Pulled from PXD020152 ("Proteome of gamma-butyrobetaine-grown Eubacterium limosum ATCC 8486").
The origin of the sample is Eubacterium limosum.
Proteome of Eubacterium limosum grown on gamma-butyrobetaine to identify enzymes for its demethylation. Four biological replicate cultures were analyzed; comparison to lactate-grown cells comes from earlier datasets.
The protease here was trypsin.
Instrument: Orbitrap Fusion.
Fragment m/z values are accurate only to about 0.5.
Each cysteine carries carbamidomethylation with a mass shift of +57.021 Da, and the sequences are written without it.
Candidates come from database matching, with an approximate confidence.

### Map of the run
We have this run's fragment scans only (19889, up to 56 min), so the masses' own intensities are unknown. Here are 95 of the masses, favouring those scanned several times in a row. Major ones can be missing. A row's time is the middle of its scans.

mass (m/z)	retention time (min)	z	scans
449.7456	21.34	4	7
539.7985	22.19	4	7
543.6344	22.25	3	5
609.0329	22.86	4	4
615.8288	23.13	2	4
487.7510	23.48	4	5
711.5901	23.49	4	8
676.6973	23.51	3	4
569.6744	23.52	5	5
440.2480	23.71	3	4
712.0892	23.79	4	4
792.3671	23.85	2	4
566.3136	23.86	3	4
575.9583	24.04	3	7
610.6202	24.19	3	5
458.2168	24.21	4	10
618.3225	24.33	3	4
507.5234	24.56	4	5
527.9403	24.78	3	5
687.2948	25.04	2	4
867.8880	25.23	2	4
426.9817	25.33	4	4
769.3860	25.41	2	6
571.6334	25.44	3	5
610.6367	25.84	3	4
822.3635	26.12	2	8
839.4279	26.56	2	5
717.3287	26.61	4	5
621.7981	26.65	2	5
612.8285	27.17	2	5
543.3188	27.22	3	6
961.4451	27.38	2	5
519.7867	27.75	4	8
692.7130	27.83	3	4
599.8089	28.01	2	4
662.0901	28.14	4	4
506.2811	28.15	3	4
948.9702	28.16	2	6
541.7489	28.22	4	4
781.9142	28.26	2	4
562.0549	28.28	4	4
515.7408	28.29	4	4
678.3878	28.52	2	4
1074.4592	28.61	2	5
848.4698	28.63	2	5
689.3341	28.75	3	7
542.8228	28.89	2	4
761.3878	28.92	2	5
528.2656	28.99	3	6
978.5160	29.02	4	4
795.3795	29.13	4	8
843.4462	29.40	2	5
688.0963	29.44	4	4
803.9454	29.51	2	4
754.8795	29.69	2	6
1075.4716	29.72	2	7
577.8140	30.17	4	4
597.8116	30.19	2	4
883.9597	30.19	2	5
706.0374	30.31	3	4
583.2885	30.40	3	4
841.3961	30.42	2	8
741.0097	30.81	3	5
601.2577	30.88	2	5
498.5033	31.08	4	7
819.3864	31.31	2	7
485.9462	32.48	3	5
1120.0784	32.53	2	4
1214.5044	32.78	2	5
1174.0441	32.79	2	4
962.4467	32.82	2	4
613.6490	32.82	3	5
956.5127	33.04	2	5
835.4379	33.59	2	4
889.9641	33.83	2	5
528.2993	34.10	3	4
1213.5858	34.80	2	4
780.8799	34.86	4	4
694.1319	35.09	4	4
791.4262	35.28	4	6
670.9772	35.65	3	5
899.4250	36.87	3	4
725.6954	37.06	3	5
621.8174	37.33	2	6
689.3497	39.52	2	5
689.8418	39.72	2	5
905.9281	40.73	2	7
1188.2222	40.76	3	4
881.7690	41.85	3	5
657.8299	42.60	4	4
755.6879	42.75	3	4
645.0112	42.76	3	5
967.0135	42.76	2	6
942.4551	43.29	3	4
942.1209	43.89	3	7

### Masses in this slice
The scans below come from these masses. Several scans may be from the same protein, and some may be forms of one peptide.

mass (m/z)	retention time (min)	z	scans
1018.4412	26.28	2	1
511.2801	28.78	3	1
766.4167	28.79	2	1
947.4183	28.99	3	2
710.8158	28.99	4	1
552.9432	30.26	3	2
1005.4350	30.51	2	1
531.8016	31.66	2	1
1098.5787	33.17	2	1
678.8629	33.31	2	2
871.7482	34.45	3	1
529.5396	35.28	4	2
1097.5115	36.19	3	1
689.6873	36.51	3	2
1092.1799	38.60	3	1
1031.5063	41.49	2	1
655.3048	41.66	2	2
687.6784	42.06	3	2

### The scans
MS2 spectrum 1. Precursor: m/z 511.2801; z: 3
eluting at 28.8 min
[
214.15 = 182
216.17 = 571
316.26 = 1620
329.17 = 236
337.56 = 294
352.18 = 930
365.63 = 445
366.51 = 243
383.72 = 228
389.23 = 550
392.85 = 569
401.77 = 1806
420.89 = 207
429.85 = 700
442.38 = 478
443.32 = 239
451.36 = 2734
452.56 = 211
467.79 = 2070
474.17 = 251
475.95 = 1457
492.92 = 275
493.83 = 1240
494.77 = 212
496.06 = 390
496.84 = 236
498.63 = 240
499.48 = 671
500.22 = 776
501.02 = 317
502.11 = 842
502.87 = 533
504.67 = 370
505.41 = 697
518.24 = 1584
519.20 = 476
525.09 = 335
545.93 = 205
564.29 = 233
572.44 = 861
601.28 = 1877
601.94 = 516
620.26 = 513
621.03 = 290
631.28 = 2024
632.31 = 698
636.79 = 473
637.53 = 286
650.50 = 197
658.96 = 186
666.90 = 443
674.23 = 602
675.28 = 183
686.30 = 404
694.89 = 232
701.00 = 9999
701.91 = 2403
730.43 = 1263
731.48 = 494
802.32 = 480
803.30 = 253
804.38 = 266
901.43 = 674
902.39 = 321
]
First choice: SKEESLQVIEEKI, 99%
Source protein: CarD family transcriptional regulator (B2M23_01305, A0A1H0R952)
Labelled peaks:
216.17,b2
316.26,y5++
389.23,y3
401.77,b7++
429.85,y7++
451.36,b8++
467.79,b12+++
474.17,b4
500.22,y4-H2O
501.02,y4-H2O 13C
518.24,y4
519.20,y4 13C
572.44,b10++
631.28,y5
632.31,y5 13C
636.79,b11++
674.23,b6
675.28,b6 13C
701.00,b12++
730.43,y6
731.48,y6 13C
802.32,b7
803.30,b7 13C
901.43,b8
902.39,b8 13C

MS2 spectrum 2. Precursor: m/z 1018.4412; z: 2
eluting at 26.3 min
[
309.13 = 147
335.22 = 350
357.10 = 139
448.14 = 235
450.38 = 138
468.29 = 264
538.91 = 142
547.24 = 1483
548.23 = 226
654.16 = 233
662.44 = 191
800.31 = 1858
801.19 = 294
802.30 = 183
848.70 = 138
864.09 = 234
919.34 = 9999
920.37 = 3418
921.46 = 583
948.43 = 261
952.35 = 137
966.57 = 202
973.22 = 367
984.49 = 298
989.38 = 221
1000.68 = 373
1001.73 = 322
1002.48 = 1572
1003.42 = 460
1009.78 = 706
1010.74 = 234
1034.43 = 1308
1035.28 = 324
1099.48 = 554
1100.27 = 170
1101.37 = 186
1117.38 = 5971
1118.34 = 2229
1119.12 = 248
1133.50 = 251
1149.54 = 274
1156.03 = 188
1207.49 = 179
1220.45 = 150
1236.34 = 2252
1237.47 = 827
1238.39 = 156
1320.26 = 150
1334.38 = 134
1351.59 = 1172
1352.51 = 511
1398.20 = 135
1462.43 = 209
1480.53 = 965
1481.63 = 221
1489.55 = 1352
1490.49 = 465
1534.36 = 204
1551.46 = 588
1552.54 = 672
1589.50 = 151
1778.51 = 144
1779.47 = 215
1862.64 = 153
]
First choice: KENLAEDSDDPCDVLCR, 99%
Source protein: Uncharacterized protein (B2M23_20060, A0AAC9QXQ8)
Labelled peaks:
335.22,y2
448.14,y3
468.29,b4-NH3
547.24,y4
548.23,y4 13C
800.31,b7
801.19,b7 13C
919.34,y7
920.37,y7 13C
984.49,b9-H2O
1002.48,b9
1003.42,b9 13C
1034.43,y8
1035.28,y8 13C
1099.48,b10-H2O
1117.38,b10
1118.34,b10 13C
1149.54,y9
1236.34,y10
1237.47,y10 13C
1351.59,y11
1352.51,y11 13C
1462.43,y12-H2O
1480.53,y12
1481.63,y12 13C
1489.55,b13
1490.49,b13 13C
1551.46,y13
1552.54,y13 13C

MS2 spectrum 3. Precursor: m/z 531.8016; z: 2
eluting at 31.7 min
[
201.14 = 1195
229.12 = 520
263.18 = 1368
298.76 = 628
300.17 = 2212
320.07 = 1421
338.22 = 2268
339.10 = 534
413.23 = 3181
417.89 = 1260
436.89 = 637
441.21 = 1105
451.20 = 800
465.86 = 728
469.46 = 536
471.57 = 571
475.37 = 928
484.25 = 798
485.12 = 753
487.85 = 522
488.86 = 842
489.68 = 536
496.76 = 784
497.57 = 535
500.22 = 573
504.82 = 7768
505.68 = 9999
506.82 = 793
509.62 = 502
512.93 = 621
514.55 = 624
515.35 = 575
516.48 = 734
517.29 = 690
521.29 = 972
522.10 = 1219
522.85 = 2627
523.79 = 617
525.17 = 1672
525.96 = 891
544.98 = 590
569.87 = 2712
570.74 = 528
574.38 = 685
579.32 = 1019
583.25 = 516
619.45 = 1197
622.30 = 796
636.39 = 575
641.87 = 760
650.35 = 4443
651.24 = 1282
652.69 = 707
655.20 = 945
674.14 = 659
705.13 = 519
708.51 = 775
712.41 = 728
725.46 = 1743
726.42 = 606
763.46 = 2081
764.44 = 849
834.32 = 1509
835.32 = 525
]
First choice: DLAIAQLYR, 99%
Source protein: Antitoxin (B2M23_02005, A0AAC9QRG3)
Labelled peaks:
201.14,a2
229.12,b2
300.17,b3
338.22,y2
413.23,b4
417.89,y7++
451.20,y3
484.25,b5
522.85,precursor-H2O++
579.32,y4
650.35,y5
651.24,y5 13C
725.46,b7
726.42,b7 13C
763.46,y6
764.44,y6 13C

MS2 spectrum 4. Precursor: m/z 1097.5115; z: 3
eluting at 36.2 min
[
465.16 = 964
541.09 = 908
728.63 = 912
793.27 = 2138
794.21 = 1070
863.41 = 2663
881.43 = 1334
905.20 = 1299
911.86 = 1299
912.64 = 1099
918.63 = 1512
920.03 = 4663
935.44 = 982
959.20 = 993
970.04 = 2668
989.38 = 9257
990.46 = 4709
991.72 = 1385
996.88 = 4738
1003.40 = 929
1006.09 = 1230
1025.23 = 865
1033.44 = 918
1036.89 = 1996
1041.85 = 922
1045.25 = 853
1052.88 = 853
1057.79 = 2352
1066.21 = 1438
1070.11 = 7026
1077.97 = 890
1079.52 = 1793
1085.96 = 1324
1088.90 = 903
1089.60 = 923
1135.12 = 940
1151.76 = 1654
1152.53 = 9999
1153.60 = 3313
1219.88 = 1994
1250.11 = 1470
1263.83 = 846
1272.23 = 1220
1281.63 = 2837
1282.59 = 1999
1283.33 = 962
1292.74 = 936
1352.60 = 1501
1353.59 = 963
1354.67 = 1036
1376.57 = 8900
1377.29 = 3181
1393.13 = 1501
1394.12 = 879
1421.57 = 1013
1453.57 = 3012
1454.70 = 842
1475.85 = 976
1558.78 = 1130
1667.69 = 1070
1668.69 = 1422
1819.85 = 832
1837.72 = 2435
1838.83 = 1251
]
First choice: YIVENEGLDGEAMM[+15.9949]VGITAEYPVSLSDDTR, 80%; alternatively YIVENEGLDGEAM[+15.9949]MVGITAEYPVSLSDDTR, 10%
Source protein: Rubrerythrin family protein (B2M23_05680, A0AAC9QSX9)
Labelled peaks (top candidate):
793.27,y7
794.21,y7 13C
935.44,y17++
970.04,b18++
989.38,y9
990.46,y9 13C
1033.44,b9
1036.89,y19++
1070.11,b20++
1151.76,b21++
1152.53,y10
1153.60,y10 13C
1272.23,y24++
1281.63,y11
1282.59,y11 13C
1352.60,y12
1353.59,y12 13C
1393.13,b26++
1421.57,b13
1453.57,y13
1454.70,y13 13C
1558.78,b29++
1667.69,b15
1819.85,b17-H2O
1837.72,b17
1838.83,b17 13C

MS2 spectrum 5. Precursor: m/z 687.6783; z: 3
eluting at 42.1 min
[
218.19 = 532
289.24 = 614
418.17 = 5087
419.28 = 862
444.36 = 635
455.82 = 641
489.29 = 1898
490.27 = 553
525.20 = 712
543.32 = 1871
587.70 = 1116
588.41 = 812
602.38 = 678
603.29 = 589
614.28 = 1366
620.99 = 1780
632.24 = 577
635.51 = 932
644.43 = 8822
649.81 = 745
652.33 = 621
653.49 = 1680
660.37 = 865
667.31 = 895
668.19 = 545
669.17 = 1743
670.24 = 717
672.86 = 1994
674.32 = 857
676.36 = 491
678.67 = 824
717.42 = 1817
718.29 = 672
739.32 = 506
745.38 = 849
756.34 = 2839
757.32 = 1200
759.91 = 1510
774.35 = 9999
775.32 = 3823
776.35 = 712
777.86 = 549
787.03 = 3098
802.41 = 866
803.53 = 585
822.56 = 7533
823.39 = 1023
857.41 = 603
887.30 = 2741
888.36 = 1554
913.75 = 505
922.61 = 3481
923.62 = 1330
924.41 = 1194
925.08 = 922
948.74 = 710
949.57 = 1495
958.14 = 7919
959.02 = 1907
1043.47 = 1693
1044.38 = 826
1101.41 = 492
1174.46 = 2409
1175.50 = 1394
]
First choice: TLNDVAAATADMLGDLAEAAK, 99%
Source protein: Uncharacterized protein (B2M23_20060, A0AAC9QXQ8)
Labelled peaks:
218.19,y2
289.24,y3
418.17,y4
419.28,y4 13C
455.82,b10-H2O++
489.29,y5
490.27,y5 13C
525.20,b5-H2O
543.32,b5
587.70,b12++
602.38,y6
614.28,b6
635.51,b13-H2O++
644.43,b13++
653.49,y13++
667.31,b7-H2O
672.86,b14++
717.42,y7
718.29,y7 13C
739.32,b8-NH3
756.34,b8
759.91,y16++
774.35,y8
775.32,y8 13C
777.86,b16-H2O++
787.03,b16++
822.56,b17++
857.41,b9
887.30,y9 or b18++
922.61,b19++
958.14,b20++
1043.47,b11
1044.38,b11 13C
1174.46,b12
1175.50,b12 13C

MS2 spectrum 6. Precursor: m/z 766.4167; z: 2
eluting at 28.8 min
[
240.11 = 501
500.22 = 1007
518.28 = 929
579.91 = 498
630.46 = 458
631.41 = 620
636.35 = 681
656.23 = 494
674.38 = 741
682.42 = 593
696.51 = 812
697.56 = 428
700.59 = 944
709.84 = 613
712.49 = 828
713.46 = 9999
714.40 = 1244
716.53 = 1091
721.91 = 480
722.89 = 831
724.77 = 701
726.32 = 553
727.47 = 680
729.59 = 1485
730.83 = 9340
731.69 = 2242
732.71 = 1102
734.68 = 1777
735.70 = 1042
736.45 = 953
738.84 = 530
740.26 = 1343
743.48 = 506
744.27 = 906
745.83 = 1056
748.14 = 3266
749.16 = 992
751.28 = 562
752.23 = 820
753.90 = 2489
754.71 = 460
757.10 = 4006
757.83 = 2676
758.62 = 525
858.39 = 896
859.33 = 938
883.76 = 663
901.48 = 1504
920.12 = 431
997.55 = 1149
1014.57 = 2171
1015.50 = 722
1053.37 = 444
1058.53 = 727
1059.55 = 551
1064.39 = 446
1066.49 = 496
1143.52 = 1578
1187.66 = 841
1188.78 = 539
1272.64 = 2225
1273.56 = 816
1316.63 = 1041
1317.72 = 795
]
Same neutral mass as scan 1, at another charge and at about the same time. Recurring here: scan 1's b6, b8, y4 and y5.
First choice: SKEESLQVIEEKI, 99%
Source protein: CarD family transcriptional regulator (B2M23_01305, A0A1H0R952)
Labelled peaks:
500.22,y4-H2O
518.28,y4
631.41,y5
656.23,b6-H2O
674.38,b6
712.49,y6-H2O
713.46,y6-NH3
714.40,y6-NH3 13C
722.89,y12++
757.10,precursor-H2O++
858.39,y7
901.48,b8
997.55,b9-NH3
1014.57,b9
1015.50,b9 13C
1058.53,y9
1059.55,y9 13C
1143.52,b10
1187.66,y10
1188.78,y10 13C
1272.64,b11
1273.56,b11 13C
1316.63,y11
1317.72,y11 13C

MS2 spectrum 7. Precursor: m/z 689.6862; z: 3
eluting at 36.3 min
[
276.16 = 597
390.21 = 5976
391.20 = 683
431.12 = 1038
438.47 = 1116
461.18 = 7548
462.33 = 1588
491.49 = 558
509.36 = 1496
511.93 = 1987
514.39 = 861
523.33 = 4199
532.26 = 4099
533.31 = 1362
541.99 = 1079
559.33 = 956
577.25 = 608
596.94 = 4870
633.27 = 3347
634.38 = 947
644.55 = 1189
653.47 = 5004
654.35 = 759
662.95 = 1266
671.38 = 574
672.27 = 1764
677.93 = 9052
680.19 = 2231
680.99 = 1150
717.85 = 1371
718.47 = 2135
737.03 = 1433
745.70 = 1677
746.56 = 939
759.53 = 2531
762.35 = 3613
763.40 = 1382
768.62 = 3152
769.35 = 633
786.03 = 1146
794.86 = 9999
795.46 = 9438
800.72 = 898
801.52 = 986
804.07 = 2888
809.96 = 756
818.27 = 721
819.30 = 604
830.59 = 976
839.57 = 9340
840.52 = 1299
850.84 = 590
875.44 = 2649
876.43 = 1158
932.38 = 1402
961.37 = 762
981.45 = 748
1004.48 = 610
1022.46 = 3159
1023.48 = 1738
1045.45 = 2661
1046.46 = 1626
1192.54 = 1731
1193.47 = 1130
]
First choice: EGYVQIQNIFLETAANEK, 99%
Source protein: Rubrerythrin family protein (B2M23_05680, A0AAC9QSX9)
Labelled peaks:
276.16,y2
390.21,y3
391.20,y3 13C
431.12,b4-H2O
438.47,y8++
461.18,y4
462.33,y4 13C
511.93,y9++
514.39,b9-H2O++
523.33,b9++
532.26,y5
533.31,y5 13C
559.33,y10-H2O++ or b5-H2O
577.25,b5
596.94,b10++
633.27,y6
634.38,y6 13C
653.47,b11++
672.27,b6-H2O
717.85,b12++
737.03,y13-H2O++
759.53,b13-H2O++
762.35,y7
763.40,y7 13C
768.62,b13++
794.86,b14-H2O++
804.07,b14++
809.96,y14++
818.27,b7
830.59,b15-H2O++
839.57,b15++
875.44,y8
876.43,y8 13C
932.38,b8
1004.48,y9-H2O
1022.46,y9
1023.48,y9 13C
1045.45,b9
1046.46,b9 13C
1192.54,b10
1193.47,b10 13C

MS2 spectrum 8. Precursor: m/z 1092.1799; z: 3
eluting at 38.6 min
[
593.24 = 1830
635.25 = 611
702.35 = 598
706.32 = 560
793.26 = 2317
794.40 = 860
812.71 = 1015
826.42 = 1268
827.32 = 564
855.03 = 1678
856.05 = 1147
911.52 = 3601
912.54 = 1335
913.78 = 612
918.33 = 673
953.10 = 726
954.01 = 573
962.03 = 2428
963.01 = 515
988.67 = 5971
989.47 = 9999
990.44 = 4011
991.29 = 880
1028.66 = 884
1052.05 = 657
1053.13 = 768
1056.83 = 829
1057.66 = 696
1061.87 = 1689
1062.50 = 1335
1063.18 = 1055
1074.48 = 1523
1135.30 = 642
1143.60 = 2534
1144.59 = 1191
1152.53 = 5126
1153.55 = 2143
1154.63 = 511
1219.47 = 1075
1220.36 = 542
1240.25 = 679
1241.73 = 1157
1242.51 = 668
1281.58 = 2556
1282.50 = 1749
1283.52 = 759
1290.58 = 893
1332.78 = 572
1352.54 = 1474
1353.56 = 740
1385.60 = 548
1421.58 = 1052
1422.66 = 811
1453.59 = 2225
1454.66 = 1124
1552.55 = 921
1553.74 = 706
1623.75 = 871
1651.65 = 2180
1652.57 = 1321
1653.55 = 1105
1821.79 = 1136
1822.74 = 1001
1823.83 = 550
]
First choice: YIVENEGLDGEAMMVGITAEYPVSLSDDTR, 99%
Source protein: Rubrerythrin family protein (B2M23_05680, A0AAC9QSX9)
Labelled peaks:
593.24,y5
706.32,y6
793.26,y7
794.40,y7 13C
812.71,y15++
826.42,b15++
855.03,b16++
911.52,b17++
918.33,b8
953.10,b18-H2O++
962.03,b18++
988.67,b19-H2O++
989.47,y9
990.44,y9 13C
1028.66,y19++
1053.13,b20-H2O++
1061.87,b20++
1143.60,b21++
1152.53,y10
1153.55,y10 13C
1219.47,b11
1220.36,b11 13C
1241.73,b23++
1281.58,y11
1282.50,y11 13C
1290.58,b12
1332.78,b25-H2O++
1352.54,y12
1353.56,y12 13C
1421.58,b13
1422.66,b13 13C
1453.59,y13
1454.66,y13 13C
1552.55,b14
1553.74,b14 13C
1623.75,y15
1651.65,b15
1652.57,b15 13C
1821.79,b17
1822.74,b17 13C

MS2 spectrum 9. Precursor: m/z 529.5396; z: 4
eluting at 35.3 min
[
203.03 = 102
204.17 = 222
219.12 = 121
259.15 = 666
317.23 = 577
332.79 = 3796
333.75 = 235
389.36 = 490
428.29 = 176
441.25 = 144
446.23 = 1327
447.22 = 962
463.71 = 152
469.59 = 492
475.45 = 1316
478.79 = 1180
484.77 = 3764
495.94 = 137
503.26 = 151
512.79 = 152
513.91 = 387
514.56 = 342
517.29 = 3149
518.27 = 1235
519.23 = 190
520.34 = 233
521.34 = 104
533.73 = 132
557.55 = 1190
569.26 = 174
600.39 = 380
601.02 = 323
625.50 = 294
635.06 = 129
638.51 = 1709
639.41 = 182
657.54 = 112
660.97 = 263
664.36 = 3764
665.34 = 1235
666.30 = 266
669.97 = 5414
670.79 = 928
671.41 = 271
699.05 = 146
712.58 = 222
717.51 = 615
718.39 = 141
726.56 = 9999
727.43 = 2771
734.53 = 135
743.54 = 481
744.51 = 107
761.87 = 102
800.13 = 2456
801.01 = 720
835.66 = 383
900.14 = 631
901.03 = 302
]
First choice: TTIVSEKHELEALFAELGK, 99%
Source protein: Uncharacterized protein (B2M23_20060, A0AAC9QXQ8)
Labelled peaks:
204.17,y2
259.15,y5++
317.23,y3
332.79,y6++
389.36,y7++
446.23,y4
484.77,b13+++
517.29,y5
518.27,y5 13C
557.55,b15+++
625.50,b11-H2O++
638.51,y17+++
660.97,b12-H2O++
664.36,y6
665.34,y6 13C
669.97,b12++
717.51,b13-H2O++
726.56,b13++
800.13,b14++
835.66,b15++
900.14,b16++

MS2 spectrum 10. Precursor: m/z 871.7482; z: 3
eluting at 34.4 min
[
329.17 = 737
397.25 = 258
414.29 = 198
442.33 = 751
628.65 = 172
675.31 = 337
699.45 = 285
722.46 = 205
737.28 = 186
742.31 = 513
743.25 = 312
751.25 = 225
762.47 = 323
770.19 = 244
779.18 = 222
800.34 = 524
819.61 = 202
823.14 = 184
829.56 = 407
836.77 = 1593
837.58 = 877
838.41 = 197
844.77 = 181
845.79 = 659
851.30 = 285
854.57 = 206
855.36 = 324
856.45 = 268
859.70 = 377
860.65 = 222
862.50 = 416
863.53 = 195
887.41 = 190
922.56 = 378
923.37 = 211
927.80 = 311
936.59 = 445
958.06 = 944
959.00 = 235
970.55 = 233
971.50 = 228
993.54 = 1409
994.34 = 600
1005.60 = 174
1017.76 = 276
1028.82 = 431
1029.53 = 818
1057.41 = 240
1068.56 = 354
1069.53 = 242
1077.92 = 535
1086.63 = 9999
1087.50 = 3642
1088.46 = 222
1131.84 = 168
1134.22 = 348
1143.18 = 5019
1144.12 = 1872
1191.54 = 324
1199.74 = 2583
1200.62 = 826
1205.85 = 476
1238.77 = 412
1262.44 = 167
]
First choice: TNLIN[+0.9840]AAAGEREEWSDLYNNFGK, 95%
Source protein: Rubrerythrin family protein (B2M23_05680, A0AAC9QSX9)
Labelled peaks:
329.17,b3
442.33,b4
699.45,b7
751.25,y12++
829.56,y13++
855.36,y7
922.56,y15++
936.59,b17++
958.06,y16++
970.55,y8
993.54,y17++
1057.41,y9
1086.63,y19++
1143.18,y20++
1199.74,y21++

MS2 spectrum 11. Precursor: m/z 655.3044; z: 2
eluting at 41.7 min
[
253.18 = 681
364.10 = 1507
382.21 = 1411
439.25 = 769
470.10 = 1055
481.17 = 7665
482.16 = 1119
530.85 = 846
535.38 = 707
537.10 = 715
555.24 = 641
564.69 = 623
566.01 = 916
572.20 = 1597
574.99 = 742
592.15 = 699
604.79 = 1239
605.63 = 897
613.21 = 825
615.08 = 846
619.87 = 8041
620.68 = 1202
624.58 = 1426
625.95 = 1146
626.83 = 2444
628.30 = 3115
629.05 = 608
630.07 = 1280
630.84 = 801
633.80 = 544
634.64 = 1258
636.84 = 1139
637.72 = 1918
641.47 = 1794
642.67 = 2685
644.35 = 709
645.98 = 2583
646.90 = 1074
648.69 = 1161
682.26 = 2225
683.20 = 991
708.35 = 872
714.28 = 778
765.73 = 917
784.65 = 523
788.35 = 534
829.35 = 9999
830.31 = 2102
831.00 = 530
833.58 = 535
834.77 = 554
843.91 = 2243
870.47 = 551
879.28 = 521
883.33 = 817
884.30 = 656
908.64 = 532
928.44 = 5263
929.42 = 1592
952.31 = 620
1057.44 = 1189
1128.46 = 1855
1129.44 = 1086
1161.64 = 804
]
First choice: EYFELFVEAY, 98%
Source protein: Rubrerythrin family protein (B2M23_05680, A0AAC9QSX9)
Labelled peaks:
253.18,y2
364.10,y3-H2O
382.21,y3
481.17,y4
482.16,y4 13C
628.30,y5
682.26,b5
683.20,b5 13C
829.35,b6
830.31,b6 13C
870.47,y7
928.44,b7
929.42,b7 13C
1057.44,b8
1128.46,b9
1129.44,b9 13C

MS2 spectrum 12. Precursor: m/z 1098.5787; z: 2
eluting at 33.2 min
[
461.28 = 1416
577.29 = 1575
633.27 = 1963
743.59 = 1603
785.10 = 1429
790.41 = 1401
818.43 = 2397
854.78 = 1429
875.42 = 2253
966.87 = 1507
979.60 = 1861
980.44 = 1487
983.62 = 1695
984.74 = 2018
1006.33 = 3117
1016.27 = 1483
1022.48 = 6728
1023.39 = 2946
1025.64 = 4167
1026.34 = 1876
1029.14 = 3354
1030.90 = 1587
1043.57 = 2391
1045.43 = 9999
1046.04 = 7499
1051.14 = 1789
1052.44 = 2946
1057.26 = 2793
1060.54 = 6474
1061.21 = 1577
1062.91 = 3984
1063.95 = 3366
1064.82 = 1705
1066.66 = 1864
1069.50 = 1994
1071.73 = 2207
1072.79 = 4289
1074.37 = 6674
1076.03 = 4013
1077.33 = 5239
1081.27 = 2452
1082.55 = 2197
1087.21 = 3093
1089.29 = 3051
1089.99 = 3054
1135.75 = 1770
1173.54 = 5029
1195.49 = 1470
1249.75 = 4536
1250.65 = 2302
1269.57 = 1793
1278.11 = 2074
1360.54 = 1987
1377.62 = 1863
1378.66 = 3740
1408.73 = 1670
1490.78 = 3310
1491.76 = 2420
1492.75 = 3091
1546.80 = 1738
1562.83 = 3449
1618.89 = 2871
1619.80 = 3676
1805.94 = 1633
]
First choice: KEGYVQIQNIFLETAANEK with an M+1 precursor, 99%
Source protein: Rubrerythrin family protein (B2M23_05680, A0AAC9QSX9)
Labelled peaks:
461.28,y4
577.29,b5
633.27,y6
790.41,a7
818.43,b7
875.42,y8
1022.48,y9
1023.39,y9 13C
1043.57,b9-NH3
1060.54,b9
1089.29,precursor-H2O++
1135.75,y10
1173.54,b10
1249.75,y11
1250.65,y11 13C
1377.62,y12
1490.78,y13
1491.76,y13 13C
1562.83,b13
1618.89,y14
1805.94,b16

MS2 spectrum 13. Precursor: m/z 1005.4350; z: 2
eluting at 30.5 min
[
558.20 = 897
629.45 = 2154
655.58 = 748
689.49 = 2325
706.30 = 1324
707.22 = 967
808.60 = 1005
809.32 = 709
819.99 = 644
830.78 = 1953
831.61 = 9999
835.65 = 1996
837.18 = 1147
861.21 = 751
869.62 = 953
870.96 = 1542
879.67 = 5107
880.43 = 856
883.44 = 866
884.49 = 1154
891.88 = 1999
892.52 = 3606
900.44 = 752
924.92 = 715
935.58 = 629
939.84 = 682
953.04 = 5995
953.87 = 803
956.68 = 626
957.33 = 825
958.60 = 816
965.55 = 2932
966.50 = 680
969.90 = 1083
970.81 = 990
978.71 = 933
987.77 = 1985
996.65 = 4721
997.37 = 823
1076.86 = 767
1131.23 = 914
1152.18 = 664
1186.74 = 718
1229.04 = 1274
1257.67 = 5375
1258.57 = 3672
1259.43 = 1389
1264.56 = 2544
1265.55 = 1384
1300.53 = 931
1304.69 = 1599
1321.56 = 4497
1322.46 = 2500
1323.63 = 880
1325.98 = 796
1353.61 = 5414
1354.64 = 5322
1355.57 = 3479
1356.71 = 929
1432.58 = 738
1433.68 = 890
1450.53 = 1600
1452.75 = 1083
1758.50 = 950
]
First choice: MLDSLEGPSDQMN[+0.9840]GNWSK, 70%; alternatively MLDSLEGPSDQMNGN[+0.9840]WSK, 20%
Source protein: CarD family transcriptional regulator (B2M23_01305, A0A1H0R952)
Labelled peaks (top candidate):
689.49,b6
706.30,y6
883.44,y16++
939.84,y17++
965.55,y8
966.50,y8 13C
996.65,precursor-H2O++
1264.56,y11
1265.55,y11 13C
1304.69,b12
1321.56,y12
1322.46,y12 13C
1432.58,y13-H2O
1433.68,y13-NH3
1450.53,y13

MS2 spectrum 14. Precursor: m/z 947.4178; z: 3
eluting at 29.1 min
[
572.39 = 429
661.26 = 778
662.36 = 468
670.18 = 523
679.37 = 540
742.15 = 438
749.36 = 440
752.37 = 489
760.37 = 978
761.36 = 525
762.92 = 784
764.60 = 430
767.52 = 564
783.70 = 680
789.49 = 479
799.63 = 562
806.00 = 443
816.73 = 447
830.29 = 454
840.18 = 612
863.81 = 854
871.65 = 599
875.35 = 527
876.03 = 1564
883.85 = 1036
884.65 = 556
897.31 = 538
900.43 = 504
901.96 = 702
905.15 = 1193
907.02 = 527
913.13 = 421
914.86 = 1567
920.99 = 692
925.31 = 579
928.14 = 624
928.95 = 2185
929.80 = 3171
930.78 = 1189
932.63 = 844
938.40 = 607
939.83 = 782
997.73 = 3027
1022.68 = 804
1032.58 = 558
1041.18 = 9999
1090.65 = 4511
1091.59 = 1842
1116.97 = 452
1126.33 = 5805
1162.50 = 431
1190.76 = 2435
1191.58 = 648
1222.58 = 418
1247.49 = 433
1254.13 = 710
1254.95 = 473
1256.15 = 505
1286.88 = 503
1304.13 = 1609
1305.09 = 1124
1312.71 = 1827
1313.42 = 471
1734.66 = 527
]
First choice: DTDEEAVSDAEIIEEEETKDKDDSK, 99%
Source protein: Uncharacterized protein (B2M23_20060, A0AAC9QXQ8)
Labelled peaks:
661.26,b6
760.37,b7
761.36,b7 13C
840.18,y14++
863.81,b23-H2O+++
997.73,y17++
1041.18,y18++
1090.65,y19++
1126.33,y20++
1162.50,b11
1190.76,y21++
1304.13,b23++
1312.71,y23++

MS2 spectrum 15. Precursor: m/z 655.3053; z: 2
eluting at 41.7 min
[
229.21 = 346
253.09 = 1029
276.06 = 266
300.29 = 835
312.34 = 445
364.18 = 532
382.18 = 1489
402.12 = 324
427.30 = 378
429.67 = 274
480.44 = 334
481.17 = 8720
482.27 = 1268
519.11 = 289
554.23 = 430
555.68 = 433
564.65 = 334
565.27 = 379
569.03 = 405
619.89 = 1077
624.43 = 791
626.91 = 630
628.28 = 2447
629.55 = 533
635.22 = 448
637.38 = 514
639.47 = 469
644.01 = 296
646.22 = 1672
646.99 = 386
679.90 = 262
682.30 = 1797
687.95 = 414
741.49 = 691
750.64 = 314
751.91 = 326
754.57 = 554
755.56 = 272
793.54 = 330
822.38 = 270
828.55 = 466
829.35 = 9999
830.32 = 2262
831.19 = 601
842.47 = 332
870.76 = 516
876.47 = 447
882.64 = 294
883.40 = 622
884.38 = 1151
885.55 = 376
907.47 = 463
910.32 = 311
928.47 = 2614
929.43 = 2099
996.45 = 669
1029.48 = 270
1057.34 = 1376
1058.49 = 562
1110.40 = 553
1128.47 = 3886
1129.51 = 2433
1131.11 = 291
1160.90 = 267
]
Same precursor as scan 11 and at about the same time. Shared peaks include scan 11's b6, b7, b8, b9, y2, y3, y4 and y5.
First choice: EYFELFVEAY, 99%
Source protein: Rubrerythrin family protein (B2M23_05680, A0AAC9QSX9)
Labelled peaks:
253.09,y2
364.18,y3-H2O
382.18,y3
481.17,y4
482.27,y4 13C
628.28,y5
646.22,precursor-H2O++
682.30,b5
741.49,y6
829.35,b6
830.32,b6 13C
910.32,b7-H2O
928.47,b7
1029.48,a8
1057.34,b8
1058.49,b8 13C
1110.40,b9-H2O
1128.47,b9
1129.51,b9 13C

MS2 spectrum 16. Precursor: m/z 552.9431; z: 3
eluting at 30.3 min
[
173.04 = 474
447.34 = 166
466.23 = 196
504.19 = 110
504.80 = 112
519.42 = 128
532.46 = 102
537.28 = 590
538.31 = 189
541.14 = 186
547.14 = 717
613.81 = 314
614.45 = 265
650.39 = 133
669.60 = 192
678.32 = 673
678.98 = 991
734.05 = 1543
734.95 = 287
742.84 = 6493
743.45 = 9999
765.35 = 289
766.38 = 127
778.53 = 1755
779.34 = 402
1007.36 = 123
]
First choice: TAEEEGFKDIAATFK, 99%
Source protein: Rubrerythrin family protein (B2M23_05680, A0AAC9QSX9)
Labelled peaks:
173.04,b2
466.23,y4
537.28,y5
538.31,y5 13C
547.14,precursor-H2O+++
613.81,y11++
650.39,y6
678.32,y12++
734.05,y13-H2O++
742.84,y13++
765.35,y7
766.38,y7 13C
778.53,y14++
1007.36,b9

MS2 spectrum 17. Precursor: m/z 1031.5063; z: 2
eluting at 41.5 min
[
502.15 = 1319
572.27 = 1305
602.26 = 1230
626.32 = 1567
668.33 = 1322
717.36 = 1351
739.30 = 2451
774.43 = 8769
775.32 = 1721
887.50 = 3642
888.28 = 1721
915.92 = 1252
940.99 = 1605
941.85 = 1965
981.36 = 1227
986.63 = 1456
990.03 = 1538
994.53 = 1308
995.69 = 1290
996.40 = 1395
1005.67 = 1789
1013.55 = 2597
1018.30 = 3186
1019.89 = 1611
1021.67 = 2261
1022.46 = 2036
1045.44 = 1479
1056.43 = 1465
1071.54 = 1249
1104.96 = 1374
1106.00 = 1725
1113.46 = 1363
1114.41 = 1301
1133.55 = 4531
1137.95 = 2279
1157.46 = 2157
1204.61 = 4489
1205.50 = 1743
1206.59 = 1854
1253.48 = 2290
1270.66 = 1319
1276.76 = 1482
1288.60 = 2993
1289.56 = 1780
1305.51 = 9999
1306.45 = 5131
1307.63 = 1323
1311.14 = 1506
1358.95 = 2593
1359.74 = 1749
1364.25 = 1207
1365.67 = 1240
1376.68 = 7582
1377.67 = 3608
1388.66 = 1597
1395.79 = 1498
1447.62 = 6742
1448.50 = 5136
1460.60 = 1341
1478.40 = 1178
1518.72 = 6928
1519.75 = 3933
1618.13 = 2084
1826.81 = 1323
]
Compared with scan 5, the neutral mass is about 0.98 Da heavier. Recurring here: that scan's y6, y7 and y8.
First choice: TLN[+0.9840]DVAAATADMLGDLAEAAK, 90%
Source protein: Uncharacterized protein (B2M23_20060, A0AAC9QXQ8)
Labelled peaks:
602.26,y6
668.33,b7-H2O
717.36,y7
739.30,b8-H2O
774.43,y8
775.32,y8 13C
887.50,y9
1133.55,y11
1157.46,b12-H2O
1204.61,y12
1205.50,y12 13C
1270.66,b13-H2O
1288.60,b13
1289.56,b13 13C
1305.51,y13
1306.45,y13 13C
1376.68,y14
1377.67,y14 13C
1447.62,y15
1448.50,y15 13C
1460.60,b15
1518.72,y16
1519.75,y16 13C
1826.81,b19-H2O

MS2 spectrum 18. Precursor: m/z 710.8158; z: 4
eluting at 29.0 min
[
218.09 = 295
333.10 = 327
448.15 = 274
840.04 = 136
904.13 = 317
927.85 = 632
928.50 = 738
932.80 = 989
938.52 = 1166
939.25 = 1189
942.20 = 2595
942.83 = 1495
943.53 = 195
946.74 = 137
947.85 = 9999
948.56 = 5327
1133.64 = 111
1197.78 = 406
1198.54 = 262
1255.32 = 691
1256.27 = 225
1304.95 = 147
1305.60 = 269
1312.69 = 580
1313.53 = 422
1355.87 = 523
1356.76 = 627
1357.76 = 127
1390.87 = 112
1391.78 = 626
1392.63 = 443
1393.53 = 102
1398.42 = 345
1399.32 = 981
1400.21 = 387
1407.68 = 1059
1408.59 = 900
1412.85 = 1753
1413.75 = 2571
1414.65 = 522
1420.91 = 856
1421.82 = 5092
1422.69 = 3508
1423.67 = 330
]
First choice: DTDEEAVSDAEIIEEEETKDKDDSK, 60%
Source protein: Uncharacterized protein (B2M23_20060, A0AAC9QXQ8), if the peptide is right
Labelled peaks:
1255.32,y22++
1305.60,y11-H2O
1312.69,y23++

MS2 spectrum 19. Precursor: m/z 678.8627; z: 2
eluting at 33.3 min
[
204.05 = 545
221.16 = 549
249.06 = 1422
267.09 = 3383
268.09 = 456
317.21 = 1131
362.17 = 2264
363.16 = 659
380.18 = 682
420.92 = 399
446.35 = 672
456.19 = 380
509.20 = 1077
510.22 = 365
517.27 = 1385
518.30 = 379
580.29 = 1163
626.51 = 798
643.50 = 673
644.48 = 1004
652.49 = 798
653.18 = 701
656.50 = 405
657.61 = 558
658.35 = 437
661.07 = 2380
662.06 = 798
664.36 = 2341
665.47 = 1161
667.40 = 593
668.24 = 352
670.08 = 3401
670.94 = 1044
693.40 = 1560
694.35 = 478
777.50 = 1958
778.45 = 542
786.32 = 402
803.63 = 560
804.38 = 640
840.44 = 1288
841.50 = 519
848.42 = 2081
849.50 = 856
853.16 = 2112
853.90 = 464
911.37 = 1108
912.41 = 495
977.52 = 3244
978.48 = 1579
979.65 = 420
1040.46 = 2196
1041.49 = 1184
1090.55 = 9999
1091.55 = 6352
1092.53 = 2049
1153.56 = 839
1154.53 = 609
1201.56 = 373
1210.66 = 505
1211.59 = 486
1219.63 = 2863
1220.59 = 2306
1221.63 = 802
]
Compared with scan 9, this peptide measures about 758.42 Da lighter. The peaks in common include scan 9's y2, y3, y4, y5 and y6.
First choice: HELEALFAELGK, 99%
Source protein: Uncharacterized protein (B2M23_20060, A0AAC9QXQ8)
Labelled peaks:
204.05,y2
249.06,b2-H2O
267.09,b2
317.21,y3
362.17,b3-H2O
380.18,b3
446.35,y4
509.20,b4
510.22,b4 13C
517.27,y5
518.30,y5 13C
580.29,b5
664.36,y6
665.47,y6 13C
670.08,precursor-H2O++
693.40,b6
694.35,b6 13C
777.50,y7
778.45,y7 13C
840.44,b7
841.50,b7 13C
848.42,y8
849.50,y8 13C
911.37,b8
912.41,b8 13C
977.52,y9
978.48,y9 13C
1040.46,b9
1041.49,b9 13C
1090.55,y10
1091.55,y10 13C
1153.56,b10
1154.53,b10 13C
1201.56,y11-H2O
1210.66,b11
1211.59,b11 13C
1219.63,y11
1220.59,y11 13C

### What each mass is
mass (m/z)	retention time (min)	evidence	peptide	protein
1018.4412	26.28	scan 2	KENLAEDSDDPCDVLCR	Uncharacterized protein (A0AAC9QXQ8)
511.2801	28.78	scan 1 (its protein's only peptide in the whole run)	SKEESLQVIEEKI	CarD family transcriptional regulator (A0A1H0R952) (rests on one peptide)
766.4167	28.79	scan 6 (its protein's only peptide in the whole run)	SKEESLQVIEEKI	CarD family transcriptional regulator (A0A1H0R952) (rests on one peptide)
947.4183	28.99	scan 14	DTDEEAVSDAEIIEEEETKDKDDSK	Uncharacterized protein (A0AAC9QXQ8)
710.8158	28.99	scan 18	DTDEEAVSDAEIIEEEETKDKDDSK (uncertain)	Uncharacterized protein (A0AAC9QXQ8), if the peptide is right
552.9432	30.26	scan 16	TAEEEGFKDIAATFK	Rubrerythrin family protein (A0AAC9QSX9)
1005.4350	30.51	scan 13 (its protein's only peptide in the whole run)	MLDSLEGPSDQMN[+0.9840]GNWSK (site uncertain)	CarD family transcriptional regulator (A0A1H0R952) (rests on one peptide)
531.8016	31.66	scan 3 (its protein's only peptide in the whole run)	DLAIAQLYR	Antitoxin (A0AAC9QRG3) (rests on one peptide)
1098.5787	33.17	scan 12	KEGYVQIQNIFLETAANEK with an M+1 precursor	Rubrerythrin family protein (A0AAC9QSX9)
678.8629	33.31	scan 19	HELEALFAELGK	Uncharacterized protein (A0AAC9QXQ8)
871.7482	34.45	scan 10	TNLIN[+0.9840]AAAGEREEWSDLYNNFGK	Rubrerythrin family protein (A0AAC9QSX9)
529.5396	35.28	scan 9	TTIVSEKHELEALFAELGK	Uncharacterized protein (A0AAC9QXQ8)
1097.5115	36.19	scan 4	YIVENEGLDGEAMM[+15.9949]VGITAEYPVSLSDDTR (site uncertain)	Rubrerythrin family protein (A0AAC9QSX9)
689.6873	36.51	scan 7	EGYVQIQNIFLETAANEK	Rubrerythrin family protein (A0AAC9QSX9)
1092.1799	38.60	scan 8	YIVENEGLDGEAMMVGITAEYPVSLSDDTR	Rubrerythrin family protein (A0AAC9QSX9)
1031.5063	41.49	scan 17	TLN[+0.9840]DVAAATADMLGDLAEAAK	Uncharacterized protein (A0AAC9QXQ8)
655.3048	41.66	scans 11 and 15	EYFELFVEAY	Rubrerythrin family protein (A0AAC9QSX9)
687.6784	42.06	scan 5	TLNDVAAATADMLGDLAEAAK	Uncharacterized protein (A0AAC9QXQ8)

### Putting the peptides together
- Scans 1, 6 and 13: 2 peptides of CarD family transcriptional regulator (B2M23_01305, A0A1H0R952). These scans cover residues 69-86 and 145-157 of its 157 residues.
- Scans 2, 5, 9, 14, 17 and 19: 5 peptides of Uncharacterized protein (B2M23_20060, A0AAC9QXQ8). These scans cover residues 10-30, 33-51, 58-74 and 113-137 of its 139 residues. Scan 18 may belong here too.
- Scans 4, 7, 8, 10, 11, 12, 15 and 16: 6 peptides of Rubrerythrin family protein (B2M23_05680, A0AAC9QSX9). These scans cover residues 36-54, 63-130 and 190-199 of its 199 residues.